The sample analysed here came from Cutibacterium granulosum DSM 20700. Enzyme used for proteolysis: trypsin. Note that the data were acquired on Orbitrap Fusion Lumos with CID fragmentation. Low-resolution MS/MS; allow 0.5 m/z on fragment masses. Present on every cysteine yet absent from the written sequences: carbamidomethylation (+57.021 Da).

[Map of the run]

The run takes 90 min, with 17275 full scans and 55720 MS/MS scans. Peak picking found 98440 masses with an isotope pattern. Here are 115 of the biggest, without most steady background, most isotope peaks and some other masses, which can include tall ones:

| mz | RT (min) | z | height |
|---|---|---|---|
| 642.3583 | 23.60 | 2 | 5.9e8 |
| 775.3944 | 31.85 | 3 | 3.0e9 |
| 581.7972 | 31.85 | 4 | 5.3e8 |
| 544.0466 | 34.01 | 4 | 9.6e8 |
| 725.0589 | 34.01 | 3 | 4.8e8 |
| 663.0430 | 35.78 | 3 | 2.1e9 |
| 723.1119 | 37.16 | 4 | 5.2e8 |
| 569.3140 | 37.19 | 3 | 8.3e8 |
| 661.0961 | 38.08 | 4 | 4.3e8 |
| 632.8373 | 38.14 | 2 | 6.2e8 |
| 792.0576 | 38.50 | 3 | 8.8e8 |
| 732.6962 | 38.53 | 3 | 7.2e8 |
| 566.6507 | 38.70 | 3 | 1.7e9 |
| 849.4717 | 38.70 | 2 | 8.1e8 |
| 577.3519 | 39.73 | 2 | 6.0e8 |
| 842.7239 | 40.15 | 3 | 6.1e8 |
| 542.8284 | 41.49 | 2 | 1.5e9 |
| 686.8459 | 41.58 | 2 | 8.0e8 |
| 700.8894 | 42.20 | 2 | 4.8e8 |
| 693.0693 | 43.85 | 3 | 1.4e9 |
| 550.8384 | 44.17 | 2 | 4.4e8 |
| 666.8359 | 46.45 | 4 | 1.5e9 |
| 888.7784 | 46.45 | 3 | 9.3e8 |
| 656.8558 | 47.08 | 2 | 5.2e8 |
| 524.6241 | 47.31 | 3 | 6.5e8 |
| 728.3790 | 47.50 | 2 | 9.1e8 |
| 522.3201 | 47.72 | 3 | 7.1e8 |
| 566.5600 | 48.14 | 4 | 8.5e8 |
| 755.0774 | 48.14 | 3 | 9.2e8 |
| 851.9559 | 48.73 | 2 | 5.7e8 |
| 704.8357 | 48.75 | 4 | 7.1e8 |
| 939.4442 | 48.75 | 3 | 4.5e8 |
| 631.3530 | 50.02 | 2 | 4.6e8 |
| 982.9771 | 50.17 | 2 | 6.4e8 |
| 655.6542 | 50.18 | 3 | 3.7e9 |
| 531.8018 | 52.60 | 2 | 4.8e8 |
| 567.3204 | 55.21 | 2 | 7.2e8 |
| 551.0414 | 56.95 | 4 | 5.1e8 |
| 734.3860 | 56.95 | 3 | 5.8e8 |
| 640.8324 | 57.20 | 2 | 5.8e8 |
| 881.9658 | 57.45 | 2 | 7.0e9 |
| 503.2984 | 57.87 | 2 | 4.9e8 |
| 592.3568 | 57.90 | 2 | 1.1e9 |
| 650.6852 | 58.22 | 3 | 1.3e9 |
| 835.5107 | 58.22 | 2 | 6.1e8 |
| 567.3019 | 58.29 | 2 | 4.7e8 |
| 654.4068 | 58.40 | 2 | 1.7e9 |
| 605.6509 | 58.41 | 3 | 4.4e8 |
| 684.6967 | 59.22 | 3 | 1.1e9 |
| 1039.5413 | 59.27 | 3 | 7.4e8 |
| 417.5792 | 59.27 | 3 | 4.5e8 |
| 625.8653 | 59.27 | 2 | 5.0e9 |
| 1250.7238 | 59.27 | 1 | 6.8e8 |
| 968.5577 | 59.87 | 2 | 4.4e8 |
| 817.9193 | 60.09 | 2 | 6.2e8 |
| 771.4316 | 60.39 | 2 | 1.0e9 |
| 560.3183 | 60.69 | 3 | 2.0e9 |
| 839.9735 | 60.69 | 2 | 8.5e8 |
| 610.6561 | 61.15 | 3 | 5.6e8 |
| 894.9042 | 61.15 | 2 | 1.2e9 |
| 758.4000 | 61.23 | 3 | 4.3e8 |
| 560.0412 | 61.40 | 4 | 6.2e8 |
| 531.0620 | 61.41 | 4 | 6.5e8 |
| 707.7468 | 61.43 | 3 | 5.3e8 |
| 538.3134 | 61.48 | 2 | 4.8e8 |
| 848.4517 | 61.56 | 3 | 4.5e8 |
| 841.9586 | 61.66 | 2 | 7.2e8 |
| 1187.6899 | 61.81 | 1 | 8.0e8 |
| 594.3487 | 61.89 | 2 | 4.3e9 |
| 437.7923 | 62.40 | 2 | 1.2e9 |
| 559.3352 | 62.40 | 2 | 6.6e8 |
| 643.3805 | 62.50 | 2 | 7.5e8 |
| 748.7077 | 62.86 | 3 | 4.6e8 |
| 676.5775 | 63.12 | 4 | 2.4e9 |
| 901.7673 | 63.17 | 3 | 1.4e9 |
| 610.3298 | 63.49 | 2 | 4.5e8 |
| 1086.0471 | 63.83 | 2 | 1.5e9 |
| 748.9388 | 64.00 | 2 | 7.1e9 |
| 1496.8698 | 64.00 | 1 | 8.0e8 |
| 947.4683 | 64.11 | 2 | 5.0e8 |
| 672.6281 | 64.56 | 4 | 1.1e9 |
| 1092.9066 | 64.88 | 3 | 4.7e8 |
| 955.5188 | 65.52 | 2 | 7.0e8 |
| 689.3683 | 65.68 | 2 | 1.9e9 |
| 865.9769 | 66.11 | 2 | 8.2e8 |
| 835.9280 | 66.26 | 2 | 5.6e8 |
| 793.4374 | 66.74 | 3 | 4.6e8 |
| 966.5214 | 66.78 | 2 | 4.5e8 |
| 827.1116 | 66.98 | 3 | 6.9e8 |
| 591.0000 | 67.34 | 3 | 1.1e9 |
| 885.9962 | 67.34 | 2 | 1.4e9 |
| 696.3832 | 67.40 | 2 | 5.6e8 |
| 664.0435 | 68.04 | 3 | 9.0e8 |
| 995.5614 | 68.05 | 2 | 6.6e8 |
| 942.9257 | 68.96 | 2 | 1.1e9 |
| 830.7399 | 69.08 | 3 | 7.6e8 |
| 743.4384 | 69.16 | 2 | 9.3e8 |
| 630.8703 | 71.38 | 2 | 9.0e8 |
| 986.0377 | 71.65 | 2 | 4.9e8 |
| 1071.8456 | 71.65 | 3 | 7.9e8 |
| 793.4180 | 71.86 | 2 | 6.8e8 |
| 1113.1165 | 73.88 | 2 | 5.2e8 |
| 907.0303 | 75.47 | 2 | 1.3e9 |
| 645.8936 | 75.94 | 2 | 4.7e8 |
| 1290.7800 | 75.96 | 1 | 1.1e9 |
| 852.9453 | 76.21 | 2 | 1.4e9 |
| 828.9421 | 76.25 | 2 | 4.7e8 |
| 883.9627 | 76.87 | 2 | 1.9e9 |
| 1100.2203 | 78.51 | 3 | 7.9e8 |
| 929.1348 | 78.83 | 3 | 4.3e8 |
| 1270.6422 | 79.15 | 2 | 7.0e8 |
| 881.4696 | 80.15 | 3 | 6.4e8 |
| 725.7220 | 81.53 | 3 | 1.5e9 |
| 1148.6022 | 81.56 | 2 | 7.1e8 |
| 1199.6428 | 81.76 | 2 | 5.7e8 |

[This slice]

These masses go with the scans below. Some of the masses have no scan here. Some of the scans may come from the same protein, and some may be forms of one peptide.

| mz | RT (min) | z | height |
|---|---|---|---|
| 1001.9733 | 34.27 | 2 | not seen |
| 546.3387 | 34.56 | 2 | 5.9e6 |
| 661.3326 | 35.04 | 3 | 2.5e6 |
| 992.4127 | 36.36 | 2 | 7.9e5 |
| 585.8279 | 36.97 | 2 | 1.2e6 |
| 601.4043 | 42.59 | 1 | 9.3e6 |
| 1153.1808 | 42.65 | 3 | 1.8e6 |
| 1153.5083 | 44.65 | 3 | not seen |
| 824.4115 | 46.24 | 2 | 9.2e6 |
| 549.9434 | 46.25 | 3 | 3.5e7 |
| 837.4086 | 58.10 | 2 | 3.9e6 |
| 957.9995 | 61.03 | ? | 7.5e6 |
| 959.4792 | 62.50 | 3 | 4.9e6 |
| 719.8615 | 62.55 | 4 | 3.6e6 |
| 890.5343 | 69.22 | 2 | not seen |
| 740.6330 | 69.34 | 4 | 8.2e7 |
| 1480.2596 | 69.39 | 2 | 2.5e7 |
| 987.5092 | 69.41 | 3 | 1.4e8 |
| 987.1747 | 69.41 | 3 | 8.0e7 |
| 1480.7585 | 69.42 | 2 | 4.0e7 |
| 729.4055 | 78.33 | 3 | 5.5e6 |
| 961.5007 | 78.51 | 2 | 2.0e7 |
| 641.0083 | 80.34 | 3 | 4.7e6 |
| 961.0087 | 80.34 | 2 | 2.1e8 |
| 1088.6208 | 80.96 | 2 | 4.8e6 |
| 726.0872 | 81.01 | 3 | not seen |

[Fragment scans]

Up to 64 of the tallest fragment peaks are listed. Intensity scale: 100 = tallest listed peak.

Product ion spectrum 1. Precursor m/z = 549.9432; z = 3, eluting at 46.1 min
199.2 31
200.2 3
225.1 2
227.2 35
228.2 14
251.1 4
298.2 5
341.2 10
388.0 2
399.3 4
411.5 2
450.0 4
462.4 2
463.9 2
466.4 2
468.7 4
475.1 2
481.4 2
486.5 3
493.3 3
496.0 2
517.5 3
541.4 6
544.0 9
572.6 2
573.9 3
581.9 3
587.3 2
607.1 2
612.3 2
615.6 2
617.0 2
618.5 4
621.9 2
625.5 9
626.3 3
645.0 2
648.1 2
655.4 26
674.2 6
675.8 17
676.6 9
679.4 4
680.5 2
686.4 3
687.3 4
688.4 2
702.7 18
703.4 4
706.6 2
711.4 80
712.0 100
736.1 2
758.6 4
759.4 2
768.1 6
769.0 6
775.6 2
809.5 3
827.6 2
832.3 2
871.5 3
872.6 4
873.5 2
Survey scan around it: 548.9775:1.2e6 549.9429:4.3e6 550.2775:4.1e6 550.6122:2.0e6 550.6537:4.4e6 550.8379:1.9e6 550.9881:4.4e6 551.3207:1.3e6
Identified fragments: y5 = 674.2 | y9++ = 581.9 | y10++ = 625.5 | y11++ = 675.8 | y12++ = 711.4 | b2 = 227.2 | b3 = 298.2 | b4 = 399.3 | b8 = 827.6 | a2 = 199.2 | y12-H2O++ or y12-NH3++ = 702.7 | p-H2O+++ = 544.0
Suggested sequence: LLATSEPDFFTNHR - high, 99%

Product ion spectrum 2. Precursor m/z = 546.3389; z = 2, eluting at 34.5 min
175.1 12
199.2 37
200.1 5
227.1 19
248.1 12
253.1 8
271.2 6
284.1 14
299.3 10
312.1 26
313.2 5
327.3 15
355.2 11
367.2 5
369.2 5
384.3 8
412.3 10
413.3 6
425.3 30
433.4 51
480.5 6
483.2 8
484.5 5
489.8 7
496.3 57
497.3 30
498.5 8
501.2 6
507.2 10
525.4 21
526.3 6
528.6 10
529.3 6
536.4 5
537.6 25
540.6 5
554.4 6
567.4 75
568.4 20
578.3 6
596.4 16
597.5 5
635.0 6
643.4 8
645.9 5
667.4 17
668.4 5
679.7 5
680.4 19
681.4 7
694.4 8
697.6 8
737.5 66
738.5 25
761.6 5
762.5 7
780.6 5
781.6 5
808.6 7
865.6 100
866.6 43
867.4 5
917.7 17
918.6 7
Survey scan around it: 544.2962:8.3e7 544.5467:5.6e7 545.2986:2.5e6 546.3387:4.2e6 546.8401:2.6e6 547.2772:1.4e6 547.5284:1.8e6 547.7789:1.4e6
Identified fragments: y1 = 175.1 | y2 = 312.1 | y3 = 425.3 | y4 = 496.3 | y5 = 567.4 | y6 = 680.4 | y7 = 737.5 | y7++ = 369.2 | y8 = 808.6 | y9 = 865.6 | y9++ = 433.4 | y10++ = 489.8 | b2 = 227.1 | b3 = 284.1 | b4 = 355.2 | b5 = 412.3 | b6 = 525.4 | b7 = 596.4 | b8 = 667.4 | b9 = 780.6 | b10 = 917.7 | b7-H2O = 578.3 | b9-H2O = 762.5 | a2 = 199.2 | a4 = 327.3 | a5 = 384.3 | p-H2O++ = 537.6 | b6 iso1 = 526.3 | y5 iso1 = 568.4 | b7 iso1 = 597.5 | b8 iso1 = 668.4 | y6 iso1 = 681.4 | y7 iso1 = 738.5 | y9 iso1 = 866.6 | b10 iso1 = 918.6
Suggested sequence: LIGAGLAAIHR - high, 99%

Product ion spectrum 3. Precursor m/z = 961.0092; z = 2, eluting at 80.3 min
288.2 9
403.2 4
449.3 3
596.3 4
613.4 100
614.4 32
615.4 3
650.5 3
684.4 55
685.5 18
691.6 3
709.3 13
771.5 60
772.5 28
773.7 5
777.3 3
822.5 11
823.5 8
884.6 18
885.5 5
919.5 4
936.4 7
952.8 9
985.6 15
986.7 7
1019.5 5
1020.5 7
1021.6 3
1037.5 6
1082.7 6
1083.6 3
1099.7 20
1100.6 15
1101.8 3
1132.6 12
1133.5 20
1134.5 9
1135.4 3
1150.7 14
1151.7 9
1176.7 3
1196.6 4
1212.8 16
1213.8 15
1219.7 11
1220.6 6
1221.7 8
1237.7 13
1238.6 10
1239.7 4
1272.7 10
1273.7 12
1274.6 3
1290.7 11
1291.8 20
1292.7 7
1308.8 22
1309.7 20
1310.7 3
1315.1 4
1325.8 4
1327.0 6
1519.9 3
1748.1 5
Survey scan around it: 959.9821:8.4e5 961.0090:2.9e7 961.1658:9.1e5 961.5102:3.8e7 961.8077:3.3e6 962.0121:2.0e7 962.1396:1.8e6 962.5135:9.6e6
Identified fragments: y2 = 288.2 | y3 = 403.2 | y5 = 613.4 | y6 = 684.4 | y7 = 771.5 | y8 = 884.6 | y9 = 985.6 | y10 = 1099.7 | y11 = 1212.8 | y12 = 1325.8 | b4 = 449.3 | b5 = 596.3 | b6 = 709.3 | b7 = 822.5 | b8 = 936.4 | b9 = 1037.5 | b10 = 1150.7 | b11 = 1237.7 | b12 = 1308.8 | y10-NH3 = 1082.7 | b8-NH3 = 919.5 | b9-H2O = 1019.5 | b9-NH3 = 1020.5 | b10-H2O = 1132.6 | b10-NH3 = 1133.5 | b11-H2O = 1219.7 | b12-H2O = 1290.7 | y5 iso1 = 614.4 | y6 iso1 = 685.5 | y7 iso1 = 772.5 | y8 iso1 = 885.5 | y9 iso1 = 986.7 | b9-NH3 iso1 = 1021.6 | y10-NH3 iso1 = 1083.6 | y10 iso1 = 1100.6 | b10-NH3 iso1 = 1134.5 | b10 iso1 = 1151.7 | y11 iso1 = 1213.8 | b11 iso1 = 1238.6 | b12 iso1 = 1309.7
Suggested sequence: GEFDFILNTISAPIDLR - high, 99%

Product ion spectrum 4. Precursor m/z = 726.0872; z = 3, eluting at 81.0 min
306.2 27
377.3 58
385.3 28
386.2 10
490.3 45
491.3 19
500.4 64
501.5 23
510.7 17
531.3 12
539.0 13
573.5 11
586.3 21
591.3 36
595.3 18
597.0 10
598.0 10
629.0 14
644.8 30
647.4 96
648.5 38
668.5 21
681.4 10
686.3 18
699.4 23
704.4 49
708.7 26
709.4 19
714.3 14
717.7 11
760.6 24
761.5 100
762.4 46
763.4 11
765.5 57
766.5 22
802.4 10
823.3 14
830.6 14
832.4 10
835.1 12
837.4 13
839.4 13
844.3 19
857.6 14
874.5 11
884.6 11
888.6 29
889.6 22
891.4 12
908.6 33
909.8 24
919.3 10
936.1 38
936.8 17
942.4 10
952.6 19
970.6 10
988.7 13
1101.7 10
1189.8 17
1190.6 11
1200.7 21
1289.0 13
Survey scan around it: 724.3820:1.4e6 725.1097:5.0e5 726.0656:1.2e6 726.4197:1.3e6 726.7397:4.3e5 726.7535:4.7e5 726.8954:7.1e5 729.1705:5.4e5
Identified fragments: y3 = 385.3 | y4 = 500.4 | y5 = 647.4 | y6 = 760.6 | y7 = 888.6 | b8 = 908.6 | b10++ = 539.0 | b11 = 1189.8 | b11++ = 595.3 | b14++ = 765.5 | b15++ = 839.4 | y8-NH3 = 970.6 | b17-H2O++ = 936.1 | y10++ or b11-H2O++ = 586.3 | y3 iso1 = 386.2 | y4 iso1 = 501.5 | y5 iso1 = 648.5 | b8 iso1 = 909.8 | b11 iso1 = 1190.6
Suggested sequence: VPDLIELQPALVQIFDPLR - fairly high, 90%

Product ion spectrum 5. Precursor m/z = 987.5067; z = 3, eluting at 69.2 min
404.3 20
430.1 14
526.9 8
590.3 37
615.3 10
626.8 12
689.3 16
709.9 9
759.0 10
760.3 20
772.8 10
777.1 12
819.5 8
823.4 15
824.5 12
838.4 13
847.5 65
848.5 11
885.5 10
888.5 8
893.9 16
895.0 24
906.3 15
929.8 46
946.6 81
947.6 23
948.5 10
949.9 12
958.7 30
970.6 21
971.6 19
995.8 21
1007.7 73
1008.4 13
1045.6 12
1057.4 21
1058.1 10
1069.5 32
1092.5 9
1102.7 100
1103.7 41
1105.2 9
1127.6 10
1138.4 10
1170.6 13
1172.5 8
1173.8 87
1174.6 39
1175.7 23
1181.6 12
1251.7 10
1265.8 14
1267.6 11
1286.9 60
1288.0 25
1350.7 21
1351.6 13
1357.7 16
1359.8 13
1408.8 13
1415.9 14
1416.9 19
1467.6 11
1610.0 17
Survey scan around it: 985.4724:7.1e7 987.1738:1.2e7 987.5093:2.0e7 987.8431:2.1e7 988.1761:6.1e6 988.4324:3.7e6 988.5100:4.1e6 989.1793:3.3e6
Identified fragments: y4 = 404.3 | y6 = 590.3 | y9 = 847.5 | y10 = 946.6 | y11 = 1045.6 | y12 = 1102.7 | y13 = 1173.8 | y14 = 1286.9 | y15 = 1415.9 | y16++ = 777.1 | y17 = 1610.0 | y21++ = 995.8 | y22++ = 1069.5 | y23+++ = 759.0 | y26++ = 1265.8 | y27+++ = 906.3 | b3 = 430.1 | b5 = 615.3 | b7 = 823.4 | b8 = 970.6 | b11 = 1251.7 | b12 = 1350.7 | b14++ = 772.8 | b16++ = 893.9 | b17++ = 929.8 | b19++ = 1007.7 | b20++ = 1057.4 | y9 iso1 = 848.5 | y10 iso1 = 947.6 | y12 iso1 = 1103.7 | y13 iso1 = 1174.6 | y14 iso1 = 1288.0 | b12 iso1 = 1351.6
Suggested sequence: NEWGQAHFPLAVGHEIAGVVSAVGEGVTK isolated at M+1 - medium, 80%; or N[+0.9840]EWGQAHFPLAVGHEIAGVVSAVGEGVTK - very low, 10%; or NEWGQ[+0.9840]AHFPLAVGHEIAGVVSAVGEGVTK - very low, 5%

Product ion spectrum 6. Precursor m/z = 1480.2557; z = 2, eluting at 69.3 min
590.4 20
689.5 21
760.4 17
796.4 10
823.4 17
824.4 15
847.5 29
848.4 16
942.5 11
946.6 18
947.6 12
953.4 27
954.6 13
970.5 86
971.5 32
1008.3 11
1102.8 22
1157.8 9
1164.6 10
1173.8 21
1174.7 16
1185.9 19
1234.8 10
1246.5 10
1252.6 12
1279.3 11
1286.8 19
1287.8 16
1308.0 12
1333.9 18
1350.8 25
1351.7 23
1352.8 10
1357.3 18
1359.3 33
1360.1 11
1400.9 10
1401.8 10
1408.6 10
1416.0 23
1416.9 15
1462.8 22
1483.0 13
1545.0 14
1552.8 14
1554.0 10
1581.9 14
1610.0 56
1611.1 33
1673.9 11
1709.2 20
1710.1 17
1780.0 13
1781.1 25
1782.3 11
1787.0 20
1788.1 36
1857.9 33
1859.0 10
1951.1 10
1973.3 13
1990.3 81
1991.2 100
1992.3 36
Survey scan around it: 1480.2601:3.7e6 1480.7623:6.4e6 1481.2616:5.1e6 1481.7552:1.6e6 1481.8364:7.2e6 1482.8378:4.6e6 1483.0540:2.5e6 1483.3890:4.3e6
Identified fragments: y6 = 590.4 | y7 = 689.5 | y9 = 847.5 | y10 = 946.6 | y12 = 1102.8 | y13 = 1173.8 | y14 = 1286.8 | y15 = 1416.0 | y16 = 1552.8 | y17 = 1610.0 | y18 = 1709.2 | y19 = 1780.0 | y21 = 1990.3 | b7 = 823.4 | b8 = 970.5 | b12 = 1350.8 | b14 = 1545.0 | b15 = 1673.9 | b16 = 1787.0 | b17 = 1857.9 | b23++ = 1185.9 | b8-NH3 = 953.4 | b11-NH3 = 1234.8 | b12-NH3 = 1333.9 | a8 = 942.5 | y9 iso1 = 848.4 | y10 iso1 = 947.6 | b8-NH3 iso1 = 954.6 | b8 iso1 = 971.5 | y13 iso1 = 1174.7 | y14 iso1 = 1287.8 | b12 iso1 = 1351.7 | y15 iso1 = 1416.9 | y16 iso1 = 1554.0 | y17 iso1 = 1611.1 | y18 iso1 = 1710.1 | b17 iso1 = 1859.0 | y21 iso1 = 1991.2
Suggested sequence: NEWGQAHFPLAVGHEIAGVVSAVGEGVTK - high, 99%

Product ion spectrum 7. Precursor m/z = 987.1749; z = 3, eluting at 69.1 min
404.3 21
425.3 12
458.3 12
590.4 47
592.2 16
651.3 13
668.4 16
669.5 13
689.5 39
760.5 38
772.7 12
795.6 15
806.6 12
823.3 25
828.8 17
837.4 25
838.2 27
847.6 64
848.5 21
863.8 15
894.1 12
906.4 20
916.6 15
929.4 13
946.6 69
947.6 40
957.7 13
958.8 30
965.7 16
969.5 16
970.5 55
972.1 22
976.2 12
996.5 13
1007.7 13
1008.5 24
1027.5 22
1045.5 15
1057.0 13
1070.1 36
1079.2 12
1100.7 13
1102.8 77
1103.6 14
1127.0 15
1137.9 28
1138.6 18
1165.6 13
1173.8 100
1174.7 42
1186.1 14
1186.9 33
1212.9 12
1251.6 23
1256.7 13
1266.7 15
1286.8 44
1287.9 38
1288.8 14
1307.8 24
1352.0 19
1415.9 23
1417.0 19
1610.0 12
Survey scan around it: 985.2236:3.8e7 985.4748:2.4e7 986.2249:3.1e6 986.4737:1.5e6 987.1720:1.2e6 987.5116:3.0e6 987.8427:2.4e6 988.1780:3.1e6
The same neutral mass as scan 6, at another charge and at about the same time. The peaks in common include scan 6's y7, y9, y10, y12, y13, y14, y15 and y17.
Identified fragments: y4 = 404.3 | y6 = 590.4 | y7 = 689.5 | y8 = 760.5 | y9 = 847.6 | y10 = 946.6 | y12 = 1102.8 | y13 = 1173.8 | y14 = 1286.8 | y15 = 1415.9 | y17 = 1610.0 | y23++ = 1137.9 | y27+++ = 906.4 | b8 = 970.5 | b11 = 1251.6 | b15++ = 837.4 | b16++ = 894.1 | b17++ = 929.4 | b19++ = 1007.7 | b20++ = 1057.0 | b21++ = 1100.7 | b23++ = 1186.1 | b6-H2O = 668.4 | y9 iso1 = 848.5 | y10 iso1 = 947.6 | y13 iso1 = 1174.7 | y14 iso1 = 1287.9 | y15 iso1 = 1417.0
Suggested sequence: NEWGQAHFPLAVGHEIAGVVSAVGEGVTK - high, 99%

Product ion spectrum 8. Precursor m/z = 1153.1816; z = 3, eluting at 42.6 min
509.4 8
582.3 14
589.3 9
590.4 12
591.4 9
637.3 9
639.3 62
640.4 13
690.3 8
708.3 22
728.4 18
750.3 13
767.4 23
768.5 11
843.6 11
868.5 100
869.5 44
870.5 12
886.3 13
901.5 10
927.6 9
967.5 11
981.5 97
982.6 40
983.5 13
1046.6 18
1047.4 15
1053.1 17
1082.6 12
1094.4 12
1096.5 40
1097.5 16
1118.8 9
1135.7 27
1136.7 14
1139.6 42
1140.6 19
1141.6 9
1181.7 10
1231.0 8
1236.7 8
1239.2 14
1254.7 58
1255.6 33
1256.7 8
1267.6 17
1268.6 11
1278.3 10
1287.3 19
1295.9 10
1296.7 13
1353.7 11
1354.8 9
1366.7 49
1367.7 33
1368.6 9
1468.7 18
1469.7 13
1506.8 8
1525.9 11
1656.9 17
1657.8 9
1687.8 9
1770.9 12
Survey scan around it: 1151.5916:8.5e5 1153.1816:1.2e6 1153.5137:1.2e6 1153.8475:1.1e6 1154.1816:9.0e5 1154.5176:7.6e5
Identified fragments: y5 = 582.3 | y6 = 639.3 | y7 = 767.4 | y8 = 868.5 | y9 = 981.5 | y10 = 1082.6 | y11 = 1139.6 | y12 = 1254.7 | y13 = 1353.7 | y14 = 1468.7 | y16 = 1656.9 | y17 = 1770.9 | y17++ = 886.3 | y18++ = 967.5 | y20++ = 1046.6 | y23++ = 1181.7 | b4 = 509.4 | b5 = 637.3 | b6 = 708.3 | b9 = 1096.5 | b11 = 1267.6 | b12 = 1366.7 | b15 = 1687.8 | b16++ = 901.5 | b19++ = 1053.1 | y12-H2O = 1236.7 | b6-H2O = 690.3 | b14-H2O = 1506.8 | y24++ or b23++ = 1239.2 | y25++ or b24++ = 1295.9 | y6 iso1 = 640.4 | y7 iso1 = 768.5 | y8 iso1 = 869.5 | y9 iso1 = 982.6 | b9 iso1 = 1097.5 | y11 iso1 = 1140.6 | y12 iso1 = 1255.6 | b11 iso1 = 1268.6 | y13 iso1 = 1354.8 | b12 iso1 = 1367.7 | y14 iso1 = 1469.7 | y16 iso1 = 1657.8
Suggested sequence: NHQEQACLN[+0.9840]GNVGTYNSTDVDGTITQGGYSQK - medium, 75%; or N[+0.9840]HQEQACLNGNVGTYNSTDVDGTITQGGYSQK - very low, 5%; or NHQEQACLNGN[+0.9840]VGTYNSTDVDGTITQGGYSQK - very low, 5%

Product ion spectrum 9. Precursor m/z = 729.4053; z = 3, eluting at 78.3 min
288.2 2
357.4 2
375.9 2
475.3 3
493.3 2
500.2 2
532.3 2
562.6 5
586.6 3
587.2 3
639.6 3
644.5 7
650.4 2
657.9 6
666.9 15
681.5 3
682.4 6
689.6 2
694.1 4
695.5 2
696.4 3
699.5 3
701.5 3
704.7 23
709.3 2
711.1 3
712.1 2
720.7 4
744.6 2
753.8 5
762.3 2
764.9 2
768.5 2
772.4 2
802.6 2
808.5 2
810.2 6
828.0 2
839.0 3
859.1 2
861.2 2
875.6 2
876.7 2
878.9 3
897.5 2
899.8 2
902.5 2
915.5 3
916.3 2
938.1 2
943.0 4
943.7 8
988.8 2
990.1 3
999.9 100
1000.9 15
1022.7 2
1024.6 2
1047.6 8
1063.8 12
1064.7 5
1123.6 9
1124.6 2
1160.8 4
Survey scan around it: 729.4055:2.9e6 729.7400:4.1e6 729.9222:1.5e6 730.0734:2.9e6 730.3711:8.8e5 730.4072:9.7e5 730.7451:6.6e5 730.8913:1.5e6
Identified fragments: y6 = 681.5 | y10 = 1063.8 | y10++ = 532.3 | y12++ = 639.6 | b8 = 1024.6 | b9 = 1123.6 | b9++ = 562.6 | b14++ = 810.2 | b16++ = 943.0 | b17++ = 999.9 | b17+++ = 666.9 | b18+++ = 704.7 | y10 iso1 = 1064.7 | b9 iso1 = 1124.6
Suggested sequence: LNRPEWIDVPLTALHELIG - high, 99%

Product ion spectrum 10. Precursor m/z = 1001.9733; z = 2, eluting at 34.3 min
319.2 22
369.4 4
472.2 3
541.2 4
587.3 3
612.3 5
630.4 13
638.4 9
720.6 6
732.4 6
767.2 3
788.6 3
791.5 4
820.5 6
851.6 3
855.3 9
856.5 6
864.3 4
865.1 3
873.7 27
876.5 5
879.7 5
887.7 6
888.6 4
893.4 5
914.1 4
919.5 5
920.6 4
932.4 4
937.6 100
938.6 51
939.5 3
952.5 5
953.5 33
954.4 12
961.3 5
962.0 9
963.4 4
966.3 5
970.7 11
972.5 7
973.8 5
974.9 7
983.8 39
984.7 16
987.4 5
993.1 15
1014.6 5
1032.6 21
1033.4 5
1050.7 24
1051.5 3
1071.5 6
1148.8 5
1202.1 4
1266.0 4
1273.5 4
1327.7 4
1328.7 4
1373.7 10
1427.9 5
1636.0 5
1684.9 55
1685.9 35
Identified fragments: y3 = 319.2 | y6 = 630.4 | y9 = 1050.7 | y15++ = 873.7 | y17++ = 973.8 | b6 = 638.4 | b9 = 953.5 | b12 = 1373.7 | b15 = 1684.9 | y6-H2O = 612.3 | y9-H2O = 1032.6 | b8-H2O = 820.5 | p-H2O++ = 993.1 | b9 iso1 = 954.4 | y9-H2O iso1 = 1033.4 | y9 iso1 = 1051.5 | b15 iso1 = 1685.9
Suggested sequence: GAEGHWSIDTYRPVDGSR - fairly high, 90%

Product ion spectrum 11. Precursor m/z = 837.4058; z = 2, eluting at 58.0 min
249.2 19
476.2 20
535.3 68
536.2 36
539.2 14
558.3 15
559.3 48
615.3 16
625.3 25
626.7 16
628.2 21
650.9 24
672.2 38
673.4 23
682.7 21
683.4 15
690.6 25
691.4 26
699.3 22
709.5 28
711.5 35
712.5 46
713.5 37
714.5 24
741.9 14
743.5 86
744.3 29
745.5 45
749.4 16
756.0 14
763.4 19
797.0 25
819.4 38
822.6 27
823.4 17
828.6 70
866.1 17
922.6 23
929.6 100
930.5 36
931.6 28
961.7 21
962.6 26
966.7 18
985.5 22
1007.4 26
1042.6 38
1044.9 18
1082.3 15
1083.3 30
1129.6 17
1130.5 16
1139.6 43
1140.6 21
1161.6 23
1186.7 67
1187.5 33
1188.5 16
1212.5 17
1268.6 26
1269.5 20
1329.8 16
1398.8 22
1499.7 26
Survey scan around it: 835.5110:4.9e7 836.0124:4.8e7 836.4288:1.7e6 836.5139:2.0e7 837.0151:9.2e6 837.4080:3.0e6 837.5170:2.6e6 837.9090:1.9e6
Identified fragments: y5 = 535.3 | y6 = 672.2 | y7 = 743.5 | y8 = 929.6 | y9 = 1042.6 | y10 = 1129.6 | y11 = 1186.7 | b8 = 745.5 | b11 = 1139.6 | b15 = 1499.7 | p-H2O++ = 828.6 | y7 iso1 = 744.3 | y8 iso1 = 930.5 | b11 iso1 = 1140.6 | y11 iso1 = 1187.5
Suggested sequence: STADLGSLWAHMSAAR - high, 99%

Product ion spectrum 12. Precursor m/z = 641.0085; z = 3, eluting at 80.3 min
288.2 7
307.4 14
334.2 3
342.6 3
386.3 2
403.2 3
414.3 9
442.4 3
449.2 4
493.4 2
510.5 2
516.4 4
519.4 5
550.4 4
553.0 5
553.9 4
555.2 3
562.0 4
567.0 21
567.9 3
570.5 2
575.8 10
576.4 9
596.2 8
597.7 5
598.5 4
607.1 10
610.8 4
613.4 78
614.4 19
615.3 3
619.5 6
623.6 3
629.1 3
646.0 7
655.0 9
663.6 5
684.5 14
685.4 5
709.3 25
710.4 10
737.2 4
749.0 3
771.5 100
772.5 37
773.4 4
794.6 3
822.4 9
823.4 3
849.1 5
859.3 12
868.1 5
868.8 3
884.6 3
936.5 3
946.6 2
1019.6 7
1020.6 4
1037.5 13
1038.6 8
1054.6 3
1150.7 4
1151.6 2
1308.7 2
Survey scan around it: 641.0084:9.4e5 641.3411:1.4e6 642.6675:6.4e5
Same neutral mass as scan 3, in a different charge state and at about the same time. The peaks in common include scan 3's b9, b10, y2, y3, y5, y6, y7 and y8.
Identified fragments: y2 = 288.2 | y3 = 403.2 | y4 = 516.4 | y5 = 613.4 | y5++ = 307.4 | y6 = 684.5 | y7 = 771.5 | y8 = 884.6 | y9++ = 493.4 | y10++ = 550.4 | y11++ = 607.1 | y12++ = 663.6 | y13++ = 737.2 | y14++ = 794.6 | y15++ = 868.1 | b3 = 334.2 | b4 = 449.2 | b5 = 596.2 | b6 = 709.3 | b7 = 822.4 | b8 = 936.5 | b9 = 1037.5 | b9++ = 519.4 | b10 = 1150.7 | b10++ = 575.8 | b11++ = 619.5 | b12++ = 655.0 | b10-H2O++ = 567.0 | y15-H2O++ or y15-NH3++ = 859.3 | y5 iso1 = 614.4 | y6 iso1 = 685.4 | b6 iso1 = 710.4 | y7 iso1 = 772.5 | b7 iso1 = 823.4 | b9 iso1 = 1038.6 | b10 iso1 = 1151.6
Suggested sequence: GEFDFILNTISAPIDLR - high, 99%

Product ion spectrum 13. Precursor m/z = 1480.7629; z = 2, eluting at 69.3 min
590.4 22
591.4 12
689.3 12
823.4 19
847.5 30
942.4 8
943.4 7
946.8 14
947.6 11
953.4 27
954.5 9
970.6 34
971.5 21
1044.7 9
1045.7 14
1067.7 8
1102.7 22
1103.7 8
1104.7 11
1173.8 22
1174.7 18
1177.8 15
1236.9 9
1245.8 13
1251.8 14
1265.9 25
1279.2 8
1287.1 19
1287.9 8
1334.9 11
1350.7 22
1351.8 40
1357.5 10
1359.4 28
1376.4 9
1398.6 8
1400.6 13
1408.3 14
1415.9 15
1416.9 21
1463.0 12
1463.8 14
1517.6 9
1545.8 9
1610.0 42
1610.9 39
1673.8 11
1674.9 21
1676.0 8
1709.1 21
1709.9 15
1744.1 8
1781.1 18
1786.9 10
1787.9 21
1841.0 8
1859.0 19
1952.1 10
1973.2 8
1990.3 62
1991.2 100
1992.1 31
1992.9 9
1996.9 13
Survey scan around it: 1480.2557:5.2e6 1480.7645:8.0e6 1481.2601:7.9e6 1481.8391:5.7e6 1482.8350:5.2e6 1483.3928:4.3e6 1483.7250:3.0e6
Identified fragments: y6 = 590.4 | y9 = 847.5 | y10 = 946.8 | y11 = 1045.7 | y12 = 1102.7 | y13 = 1173.8 | y15 = 1415.9 | y17 = 1610.0 | y18 = 1709.1 | y21 = 1990.3 | y26++ = 1265.9 | b8 = 971.5 | b12 = 1351.8 | b14 = 1545.8 | b15 = 1674.9 | b16 = 1787.9 | b17 = 1859.0 | b25++ = 1279.2 | b27++ = 1357.5 | y21-NH3 = 1973.2 | b17-H2O = 1841.0 | y12 iso1 = 1103.7 | y13 iso1 = 1174.7 | y17 iso1 = 1610.9 | b15 iso1 = 1676.0 | y18 iso1 = 1709.9
Suggested sequence: N[+0.9840]EWGQAHFPLAVGHEIAGVVSAVGEGVTK - low, 40%; or NEWGQAHFPLAVGHEIAGVVSAVGEGVTK isolated at M+1 - low, 40%; or NEWGQ[+0.9840]AHFPLAVGHEIAGVVSAVGEGVTK - very low, 10%

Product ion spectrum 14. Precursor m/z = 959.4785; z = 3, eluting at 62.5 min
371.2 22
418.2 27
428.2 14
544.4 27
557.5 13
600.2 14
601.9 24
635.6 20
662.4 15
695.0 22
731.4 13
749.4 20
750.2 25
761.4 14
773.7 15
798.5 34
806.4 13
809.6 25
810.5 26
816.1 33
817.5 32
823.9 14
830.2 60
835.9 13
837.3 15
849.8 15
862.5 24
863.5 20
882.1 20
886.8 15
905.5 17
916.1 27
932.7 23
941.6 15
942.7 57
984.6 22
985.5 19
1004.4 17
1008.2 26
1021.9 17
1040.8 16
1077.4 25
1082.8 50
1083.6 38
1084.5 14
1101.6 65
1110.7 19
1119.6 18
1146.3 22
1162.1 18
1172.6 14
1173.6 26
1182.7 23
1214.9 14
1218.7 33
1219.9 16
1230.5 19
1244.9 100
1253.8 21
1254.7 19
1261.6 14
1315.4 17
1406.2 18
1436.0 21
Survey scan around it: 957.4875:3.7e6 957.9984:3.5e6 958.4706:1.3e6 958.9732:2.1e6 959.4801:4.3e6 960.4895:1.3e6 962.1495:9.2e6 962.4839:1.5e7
Identified fragments: y3 = 418.2 | y6 = 749.4 | y7 = 862.5 | y11 = 1261.6 | y14++ = 830.2 | y16++ = 916.1 | y17++ = 984.6 | y19++ = 1082.8 | y22++ = 1244.9 | b8 = 810.5 | b12 = 1218.7 | b16++ = 837.3 | b19++ = 1008.2 | b22++ = 1172.6 | b23++ = 1230.5 | y6-H2O = 731.4 | b4-H2O = 371.2 | b18-H2O++ = 942.7 | b12 iso1 = 1219.9
Suggested sequence: AMSVPVQPVHGDFHLGQTLLTDDGWR - high, 99%

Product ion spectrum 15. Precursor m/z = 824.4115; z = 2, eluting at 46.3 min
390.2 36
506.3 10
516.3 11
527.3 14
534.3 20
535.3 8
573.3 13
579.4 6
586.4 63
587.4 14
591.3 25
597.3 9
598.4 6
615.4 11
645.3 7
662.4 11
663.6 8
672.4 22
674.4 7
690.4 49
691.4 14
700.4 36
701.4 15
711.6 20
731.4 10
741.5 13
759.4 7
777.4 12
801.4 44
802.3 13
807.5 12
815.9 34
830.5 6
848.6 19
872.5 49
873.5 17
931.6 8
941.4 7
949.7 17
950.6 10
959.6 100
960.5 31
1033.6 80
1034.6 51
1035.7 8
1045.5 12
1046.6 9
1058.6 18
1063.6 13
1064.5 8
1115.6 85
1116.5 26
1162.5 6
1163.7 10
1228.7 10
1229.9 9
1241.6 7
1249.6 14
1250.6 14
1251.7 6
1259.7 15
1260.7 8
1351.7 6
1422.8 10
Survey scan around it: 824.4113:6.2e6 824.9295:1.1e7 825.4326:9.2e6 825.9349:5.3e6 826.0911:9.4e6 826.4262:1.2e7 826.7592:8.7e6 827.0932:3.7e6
Identified fragments: y4 = 527.3 | y5 = 674.4 | y8 = 1033.6 | y9 = 1162.5 | y10 = 1249.6 | y12++ = 711.6 | b6 = 615.4 | b6-H2O = 597.3 | y8 iso1 = 1034.6
Suggested sequence: LLATSEPDFFTNHR - fairly high, 90%

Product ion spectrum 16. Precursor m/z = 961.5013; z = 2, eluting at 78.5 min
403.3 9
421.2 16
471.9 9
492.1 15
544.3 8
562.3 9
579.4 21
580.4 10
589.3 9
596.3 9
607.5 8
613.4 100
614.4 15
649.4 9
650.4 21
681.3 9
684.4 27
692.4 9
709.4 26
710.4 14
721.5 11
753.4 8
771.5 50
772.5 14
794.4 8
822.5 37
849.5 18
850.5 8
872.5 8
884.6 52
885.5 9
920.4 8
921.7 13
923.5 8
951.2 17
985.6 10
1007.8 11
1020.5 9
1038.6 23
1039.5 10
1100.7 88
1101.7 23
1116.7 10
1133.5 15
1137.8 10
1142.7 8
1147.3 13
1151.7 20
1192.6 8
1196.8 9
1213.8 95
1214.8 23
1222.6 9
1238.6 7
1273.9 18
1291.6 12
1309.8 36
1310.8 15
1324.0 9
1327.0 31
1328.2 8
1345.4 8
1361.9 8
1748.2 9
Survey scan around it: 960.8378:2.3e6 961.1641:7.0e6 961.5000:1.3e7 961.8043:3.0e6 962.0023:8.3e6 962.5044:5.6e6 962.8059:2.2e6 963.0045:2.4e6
Compared with scan 3, the neutral mass is about 0.98 Da heavier. Shared peaks include that scan's b6, b7, y3, y5, y6, y7, y8 and y9.
Identified fragments: y3 = 403.3 | y5 = 613.4 | y6 = 684.4 | y7 = 771.5 | y8 = 884.6 | y9 = 985.6 | y10 = 1100.7 | y11 = 1213.8 | y11++ = 607.5 | y12 = 1327.0 | b5 = 596.3 | b6 = 709.4 | b7 = 822.5 | b9 = 1038.6 | b10 = 1151.7 | b11 = 1238.6 | b12 = 1309.8 | y7-H2O = 753.4 | b8-NH3 = 920.4 | b9-H2O = 1020.5 | b12-H2O = 1291.6 | y5 iso1 = 614.4 | b6 iso1 = 710.4 | y7 iso1 = 772.5 | y8 iso1 = 885.5 | b9 iso1 = 1039.5 | y10 iso1 = 1101.7 | y11 iso1 = 1214.8 | b12 iso1 = 1310.8
Suggested sequence: GEFDFILN[+0.9840]TISAPIDLR - high, 99%

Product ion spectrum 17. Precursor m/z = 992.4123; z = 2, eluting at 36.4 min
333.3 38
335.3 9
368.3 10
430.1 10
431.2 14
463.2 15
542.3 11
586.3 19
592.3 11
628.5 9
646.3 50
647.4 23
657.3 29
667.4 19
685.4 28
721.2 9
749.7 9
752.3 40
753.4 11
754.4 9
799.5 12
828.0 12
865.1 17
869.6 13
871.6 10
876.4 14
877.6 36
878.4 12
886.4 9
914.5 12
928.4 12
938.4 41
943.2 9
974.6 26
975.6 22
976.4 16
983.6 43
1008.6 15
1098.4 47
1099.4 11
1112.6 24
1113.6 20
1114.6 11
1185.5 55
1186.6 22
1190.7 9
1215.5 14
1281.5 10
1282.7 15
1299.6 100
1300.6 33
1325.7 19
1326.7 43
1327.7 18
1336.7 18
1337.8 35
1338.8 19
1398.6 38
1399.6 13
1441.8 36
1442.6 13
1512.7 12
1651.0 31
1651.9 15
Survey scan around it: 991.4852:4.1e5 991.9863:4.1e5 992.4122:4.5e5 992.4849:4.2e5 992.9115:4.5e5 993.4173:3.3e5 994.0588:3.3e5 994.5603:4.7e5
Identified fragments: y2 = 335.3 | y3 = 463.2 | y4 = 592.3 | y5 = 752.3 | y7 = 938.4 | y8 = 1098.4 | y9 = 1185.5 | y10 = 1299.6 | y11 = 1398.6 | y14++ = 865.1 | y15++ = 914.5 | y16++ = 943.2 | b6 = 586.3 | b7 = 685.4 | b8 = 799.5 | b9 = 886.4 | y10-H2O = 1281.5 | b7-H2O = 667.4 | p-H2O++ = 983.6 | y5 iso1 = 753.4 | y8 iso1 = 1099.4 | y9 iso1 = 1186.6 | y10 iso1 = 1300.6 | y11 iso1 = 1399.6
Suggested sequence: VGVGCLVNSCGECEQCR - high, 99%

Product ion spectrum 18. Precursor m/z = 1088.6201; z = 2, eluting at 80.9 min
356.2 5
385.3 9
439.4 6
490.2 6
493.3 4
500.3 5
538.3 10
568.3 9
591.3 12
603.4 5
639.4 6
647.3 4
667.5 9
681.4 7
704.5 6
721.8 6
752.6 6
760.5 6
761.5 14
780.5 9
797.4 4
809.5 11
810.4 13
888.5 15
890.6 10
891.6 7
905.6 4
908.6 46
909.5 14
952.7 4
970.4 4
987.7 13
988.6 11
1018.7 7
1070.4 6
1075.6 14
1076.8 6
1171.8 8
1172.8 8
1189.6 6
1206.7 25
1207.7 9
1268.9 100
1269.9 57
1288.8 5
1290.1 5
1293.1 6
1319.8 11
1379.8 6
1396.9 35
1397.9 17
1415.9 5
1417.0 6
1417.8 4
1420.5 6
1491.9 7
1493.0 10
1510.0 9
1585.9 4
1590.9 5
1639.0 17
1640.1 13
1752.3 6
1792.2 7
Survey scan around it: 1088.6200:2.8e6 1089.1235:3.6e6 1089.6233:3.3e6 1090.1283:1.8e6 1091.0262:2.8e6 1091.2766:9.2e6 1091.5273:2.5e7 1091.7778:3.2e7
The same neutral mass as scan 4, at another charge and at about the same time. Shared peaks include scan 4's b8, y3, y4, y5, y6 and y7.
Identified fragments: y3 = 385.3 | y4 = 500.3 | y5 = 647.3 | y6 = 760.5 | y7 = 888.5 | y8 = 987.7 | y10 = 1171.8 | y11 = 1268.9 | y12 = 1396.9 | y13 = 1510.0 | y14 = 1639.0 | b5 = 538.3 | b6 = 667.5 | b7 = 780.5 | b8 = 908.6 | b12 = 1288.8 | b13 = 1417.0 | b16 = 1792.2 | y12-NH3 = 1379.8 | y13-H2O = 1491.9 | y13-NH3 = 1493.0 | b8-H2O = 890.6 | a6 = 639.4 | a7 = 752.6 | b8 iso1 = 909.5 | y11 iso1 = 1269.9 | y12 iso1 = 1397.9 | b13 iso1 = 1417.8 | y14 iso1 = 1640.1
Suggested sequence: VPDLIELQPALVQIFDPLR - high, 99%

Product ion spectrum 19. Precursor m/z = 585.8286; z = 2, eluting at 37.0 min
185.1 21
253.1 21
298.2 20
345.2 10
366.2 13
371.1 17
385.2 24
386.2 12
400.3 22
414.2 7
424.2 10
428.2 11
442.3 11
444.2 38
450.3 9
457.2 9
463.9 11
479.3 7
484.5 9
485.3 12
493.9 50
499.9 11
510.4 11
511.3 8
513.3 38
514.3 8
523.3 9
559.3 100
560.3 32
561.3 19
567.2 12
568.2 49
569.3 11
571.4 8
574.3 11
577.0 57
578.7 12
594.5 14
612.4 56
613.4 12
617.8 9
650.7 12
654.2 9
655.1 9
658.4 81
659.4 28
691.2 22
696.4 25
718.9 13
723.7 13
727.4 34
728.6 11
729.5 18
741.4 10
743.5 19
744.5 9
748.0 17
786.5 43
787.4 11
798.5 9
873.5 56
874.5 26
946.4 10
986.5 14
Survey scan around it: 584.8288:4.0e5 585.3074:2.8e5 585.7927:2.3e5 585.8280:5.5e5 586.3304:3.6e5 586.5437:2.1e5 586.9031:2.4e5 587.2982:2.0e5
Identified fragments: y4 = 444.2 | y5 = 559.3 | y6 = 658.4 | y7 = 729.5 | y8 = 786.5 | y9 = 873.5 | y10 = 986.5 | y10++ = 493.9 | b2 = 185.1 | b3 = 298.2 | b4 = 385.2 | b5 = 442.3 | b6 = 513.3 | b7 = 612.4 | b8 = 727.4 | b5-H2O = 424.2 | b7-H2O = 594.5 | a5 = 414.2 | p-H2O++ = 577.0 | b6 iso1 = 514.3 | y5 iso1 = 560.3 | b7 iso1 = 613.4 | y6 iso1 = 659.4 | y8 iso1 = 787.4 | y9 iso1 = 874.5
Suggested sequence: AILSGAVDPTAR - high, 99%

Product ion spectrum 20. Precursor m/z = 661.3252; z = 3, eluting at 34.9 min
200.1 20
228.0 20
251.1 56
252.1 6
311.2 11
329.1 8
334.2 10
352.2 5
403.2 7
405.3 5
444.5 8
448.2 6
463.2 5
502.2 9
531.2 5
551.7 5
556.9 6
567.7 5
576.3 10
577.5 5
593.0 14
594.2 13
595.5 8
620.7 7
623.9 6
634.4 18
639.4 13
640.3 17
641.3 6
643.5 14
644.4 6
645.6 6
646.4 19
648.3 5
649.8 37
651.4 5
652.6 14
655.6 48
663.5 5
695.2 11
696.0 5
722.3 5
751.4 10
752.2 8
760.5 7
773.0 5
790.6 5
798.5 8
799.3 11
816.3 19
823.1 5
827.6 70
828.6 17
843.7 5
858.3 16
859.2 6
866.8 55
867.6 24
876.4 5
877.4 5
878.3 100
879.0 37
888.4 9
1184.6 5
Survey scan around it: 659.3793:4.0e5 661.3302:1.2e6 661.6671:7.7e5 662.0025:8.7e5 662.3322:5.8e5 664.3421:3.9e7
Identified fragments: none made
Suggested sequence: unassigned

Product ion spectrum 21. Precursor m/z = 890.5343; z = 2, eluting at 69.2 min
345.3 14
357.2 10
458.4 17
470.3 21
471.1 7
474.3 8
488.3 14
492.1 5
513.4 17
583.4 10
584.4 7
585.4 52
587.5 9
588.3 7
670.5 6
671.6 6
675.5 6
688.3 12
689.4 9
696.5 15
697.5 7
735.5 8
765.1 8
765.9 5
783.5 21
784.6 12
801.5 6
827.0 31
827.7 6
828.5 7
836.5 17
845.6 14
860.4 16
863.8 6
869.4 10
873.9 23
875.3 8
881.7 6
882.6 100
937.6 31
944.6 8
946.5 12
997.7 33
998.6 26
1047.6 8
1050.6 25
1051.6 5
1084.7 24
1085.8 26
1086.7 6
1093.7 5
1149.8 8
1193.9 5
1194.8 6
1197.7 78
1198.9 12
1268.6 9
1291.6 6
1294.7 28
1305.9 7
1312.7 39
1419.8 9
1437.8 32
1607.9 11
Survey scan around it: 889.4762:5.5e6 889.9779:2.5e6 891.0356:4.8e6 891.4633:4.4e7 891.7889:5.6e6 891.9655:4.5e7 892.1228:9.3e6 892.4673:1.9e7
Identified fragments: y4 = 458.4 | y5 = 587.5 | y6 = 688.3 | y7 = 801.5 | y9 = 997.7 | y10 = 1084.7 | y11 = 1197.7 | b6 = 583.4 | b7 = 696.5 | b12 = 1193.9 | b14 = 1419.8 | y6-H2O = 670.5 | b13-NH3 = 1305.9 | b8 or y7-H2O = 783.5 | p-H2O++ = 881.7 | b7 iso1 = 697.5 | y9 iso1 = 998.6 | y11 iso1 = 1198.9
Suggested sequence: LIALTALSPVITEPSVR - high, 99%

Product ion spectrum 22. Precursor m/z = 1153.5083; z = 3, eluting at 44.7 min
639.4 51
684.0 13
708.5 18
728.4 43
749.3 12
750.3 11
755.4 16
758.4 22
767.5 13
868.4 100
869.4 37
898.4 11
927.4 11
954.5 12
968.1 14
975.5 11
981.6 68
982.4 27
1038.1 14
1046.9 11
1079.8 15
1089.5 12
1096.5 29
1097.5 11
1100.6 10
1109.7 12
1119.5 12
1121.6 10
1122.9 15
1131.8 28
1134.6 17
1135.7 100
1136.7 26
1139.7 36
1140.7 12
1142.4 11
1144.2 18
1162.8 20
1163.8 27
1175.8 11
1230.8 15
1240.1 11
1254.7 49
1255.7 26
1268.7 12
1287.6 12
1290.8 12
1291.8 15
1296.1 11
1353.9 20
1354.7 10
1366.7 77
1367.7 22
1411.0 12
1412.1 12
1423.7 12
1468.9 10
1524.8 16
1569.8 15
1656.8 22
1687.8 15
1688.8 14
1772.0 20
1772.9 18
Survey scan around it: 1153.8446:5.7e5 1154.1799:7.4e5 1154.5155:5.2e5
Identified fragments: y6 = 639.4 | y7 = 767.5 | y8 = 868.4 | y9 = 981.6 | y11 = 1139.7 | y12 = 1254.7 | y13 = 1353.9 | y14 = 1468.9 | y15 = 1569.8 | y16 = 1656.8 | y17 = 1772.0 | y18++ = 968.1 | y20++ = 1046.9 | b9 = 1096.5 | b12 = 1366.7 | b12++ = 684.0 | b13 = 1423.7 | b14 = 1524.8 | b15 = 1687.8 | y20-H2O++ = 1038.1 | a8 = 954.5 | b26++ or y27++ = 1411.0 | b9 iso1 = 1097.5 | y11 iso1 = 1140.7 | y12 iso1 = 1255.7 | y13 iso1 = 1354.7 | b12 iso1 = 1367.7 | b15 iso1 = 1688.8 | y17 iso1 = 1772.9
Suggested sequence: N[+0.9840]HQEQACLNGNVGTYN[+0.9840]STDVDGTITQGGYSQK - very low, 30%; or N[+0.9840]HQEQACLN[+0.9840]GNVGTYNSTDVDGTITQGGYSQK - very low, 15%; or NHQEQACLN[+0.9840]GNVGTYN[+0.9840]STDVDGTITQGGYSQK - very low, 10%; or NHQEQ[+0.9840]ACLNGNVGTYN[+0.9840]STDVDGTITQGGYSQK - very low, 10%; or something else - very low, 35%

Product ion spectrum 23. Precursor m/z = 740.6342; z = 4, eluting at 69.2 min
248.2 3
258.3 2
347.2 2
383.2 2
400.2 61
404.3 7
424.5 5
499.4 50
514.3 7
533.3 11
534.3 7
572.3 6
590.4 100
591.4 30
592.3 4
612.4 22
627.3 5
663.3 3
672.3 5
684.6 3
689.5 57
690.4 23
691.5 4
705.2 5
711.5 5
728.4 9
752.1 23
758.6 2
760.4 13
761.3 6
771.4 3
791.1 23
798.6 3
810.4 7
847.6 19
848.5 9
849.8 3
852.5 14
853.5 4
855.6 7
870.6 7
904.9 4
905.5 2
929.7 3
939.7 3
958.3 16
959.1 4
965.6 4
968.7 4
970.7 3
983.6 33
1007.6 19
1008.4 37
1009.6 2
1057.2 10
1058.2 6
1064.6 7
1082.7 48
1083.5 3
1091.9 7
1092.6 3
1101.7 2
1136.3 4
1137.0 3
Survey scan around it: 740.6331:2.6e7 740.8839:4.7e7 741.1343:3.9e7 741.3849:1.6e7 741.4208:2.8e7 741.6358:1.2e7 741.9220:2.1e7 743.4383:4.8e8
Same neutral mass as scan 7, at another charge and at about the same time. The peaks in common include that scan's b19++, b20++, y4, y6, y7, y8 and y9.
Identified fragments: y2 = 248.2 | y4 = 404.3 | y5 = 533.3 | y6 = 590.4 | y7 = 689.5 | y8 = 760.4 | y9 = 847.6 | b18++ = 958.3 | b19++ = 1007.6 | b20++ = 1057.2 | b23+++ = 791.1 | y6 iso1 = 591.4 | y7 iso1 = 690.4 | y8 iso1 = 761.3 | y9 iso1 = 848.5
Suggested sequence: NEWGQAHFPLAVGHEIAGVVSAVGEGVTK - high, 99%

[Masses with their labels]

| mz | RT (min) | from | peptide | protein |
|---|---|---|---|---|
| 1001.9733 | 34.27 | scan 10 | GAEGHWSIDTYRPVDGSR | Maltokinase (U1FFL2) |
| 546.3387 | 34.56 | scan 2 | LIGAGLAAIHR | Maltokinase (U1FFL2) |
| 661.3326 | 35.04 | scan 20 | unassigned | - |
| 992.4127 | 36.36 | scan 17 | VGVGCLVNSCGECEQCR | alcohol dehydrogenase (NADP(+)) (A0A9X5LUL4) |
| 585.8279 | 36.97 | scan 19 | AILSGAVDPTAR | Maltokinase (U1FFL2) |
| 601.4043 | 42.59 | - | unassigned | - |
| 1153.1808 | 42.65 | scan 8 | NHQEQACLN[+0.9840]GNVGTYNSTDVDGTITQGGYSQK (site uncertain) | alcohol dehydrogenase (NADP(+)) (A0A9X5LUL4) |
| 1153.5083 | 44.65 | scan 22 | N[+0.9840]HQEQACLNGNVGTYN[+0.9840]STDVDGTITQGGYSQK (only a guess) | alcohol dehydrogenase (NADP(+)) (A0A9X5LUL4), if the peptide is right |
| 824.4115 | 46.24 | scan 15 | LLATSEPDFFTNHR | alcohol dehydrogenase (NADP(+)) (A0A9X5LUL4) |
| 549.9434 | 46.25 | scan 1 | LLATSEPDFFTNHR | alcohol dehydrogenase (NADP(+)) (A0A9X5LUL4) |
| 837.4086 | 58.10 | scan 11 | STADLGSLWAHMSAAR | Maltokinase (U1FFL2) |
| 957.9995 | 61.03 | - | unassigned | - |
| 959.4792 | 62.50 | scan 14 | AMSVPVQPVHGDFHLGQTLLTDDGWR | Maltokinase (U1FFL2) |
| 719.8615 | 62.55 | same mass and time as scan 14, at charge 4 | AMSVPVQPVHGDFHLGQTLLTDDGWR | Maltokinase (U1FFL2) |
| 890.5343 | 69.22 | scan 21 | LIALTALSPVITEPSVR | Maltokinase (U1FFL2) |
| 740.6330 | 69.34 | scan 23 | NEWGQAHFPLAVGHEIAGVVSAVGEGVTK | alcohol dehydrogenase (NADP(+)) (A0A9X5LUL4) |
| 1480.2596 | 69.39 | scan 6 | NEWGQAHFPLAVGHEIAGVVSAVGEGVTK | alcohol dehydrogenase (NADP(+)) (A0A9X5LUL4) |
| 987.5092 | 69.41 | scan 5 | NEWGQAHFPLAVGHEIAGVVSAVGEGVTK isolated at M+1 (uncertain) | alcohol dehydrogenase (NADP(+)) (A0A9X5LUL4) |
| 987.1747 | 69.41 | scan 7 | NEWGQAHFPLAVGHEIAGVVSAVGEGVTK | alcohol dehydrogenase (NADP(+)) (A0A9X5LUL4) |
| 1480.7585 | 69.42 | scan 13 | N[+0.9840]EWGQAHFPLAVGHEIAGVVSAVGEGVTK (uncertain) | alcohol dehydrogenase (NADP(+)) (A0A9X5LUL4) |
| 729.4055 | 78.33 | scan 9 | LNRPEWIDVPLTALHELIG | Maltokinase (U1FFL2) |
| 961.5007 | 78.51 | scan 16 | GEFDFILN[+0.9840]TISAPIDLR | alcohol dehydrogenase (NADP(+)) (A0A9X5LUL4) |
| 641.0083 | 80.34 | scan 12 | GEFDFILNTISAPIDLR | alcohol dehydrogenase (NADP(+)) (A0A9X5LUL4) |
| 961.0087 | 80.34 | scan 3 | GEFDFILNTISAPIDLR | alcohol dehydrogenase (NADP(+)) (A0A9X5LUL4) |
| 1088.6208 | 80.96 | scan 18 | VPDLIELQPALVQIFDPLR | Maltokinase (U1FFL2) |
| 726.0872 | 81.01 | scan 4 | VPDLIELQPALVQIFDPLR | Maltokinase (U1FFL2) |

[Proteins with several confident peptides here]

- Scans 1, 3, 5, 6, 7, 8, 12, 13, 15, 16, 17 and 23: 5 peptides of alcohol dehydrogenase (NADP(+)) (L860_04660, A0A9X5LUL4). These scans cover residues 51-79, 86-134 and 223-253 of its 354 residues. Scan 22 may belong here too.
- Scans 2, 4, 9, 10, 11, 14, 18, 19 and 21: 8 peptides of Maltokinase (H641_01848, U1FFL2). These scans cover residues 5-20, 31-47, 102-131, 255-265, 296-340 and 430-448 of its 448 residues.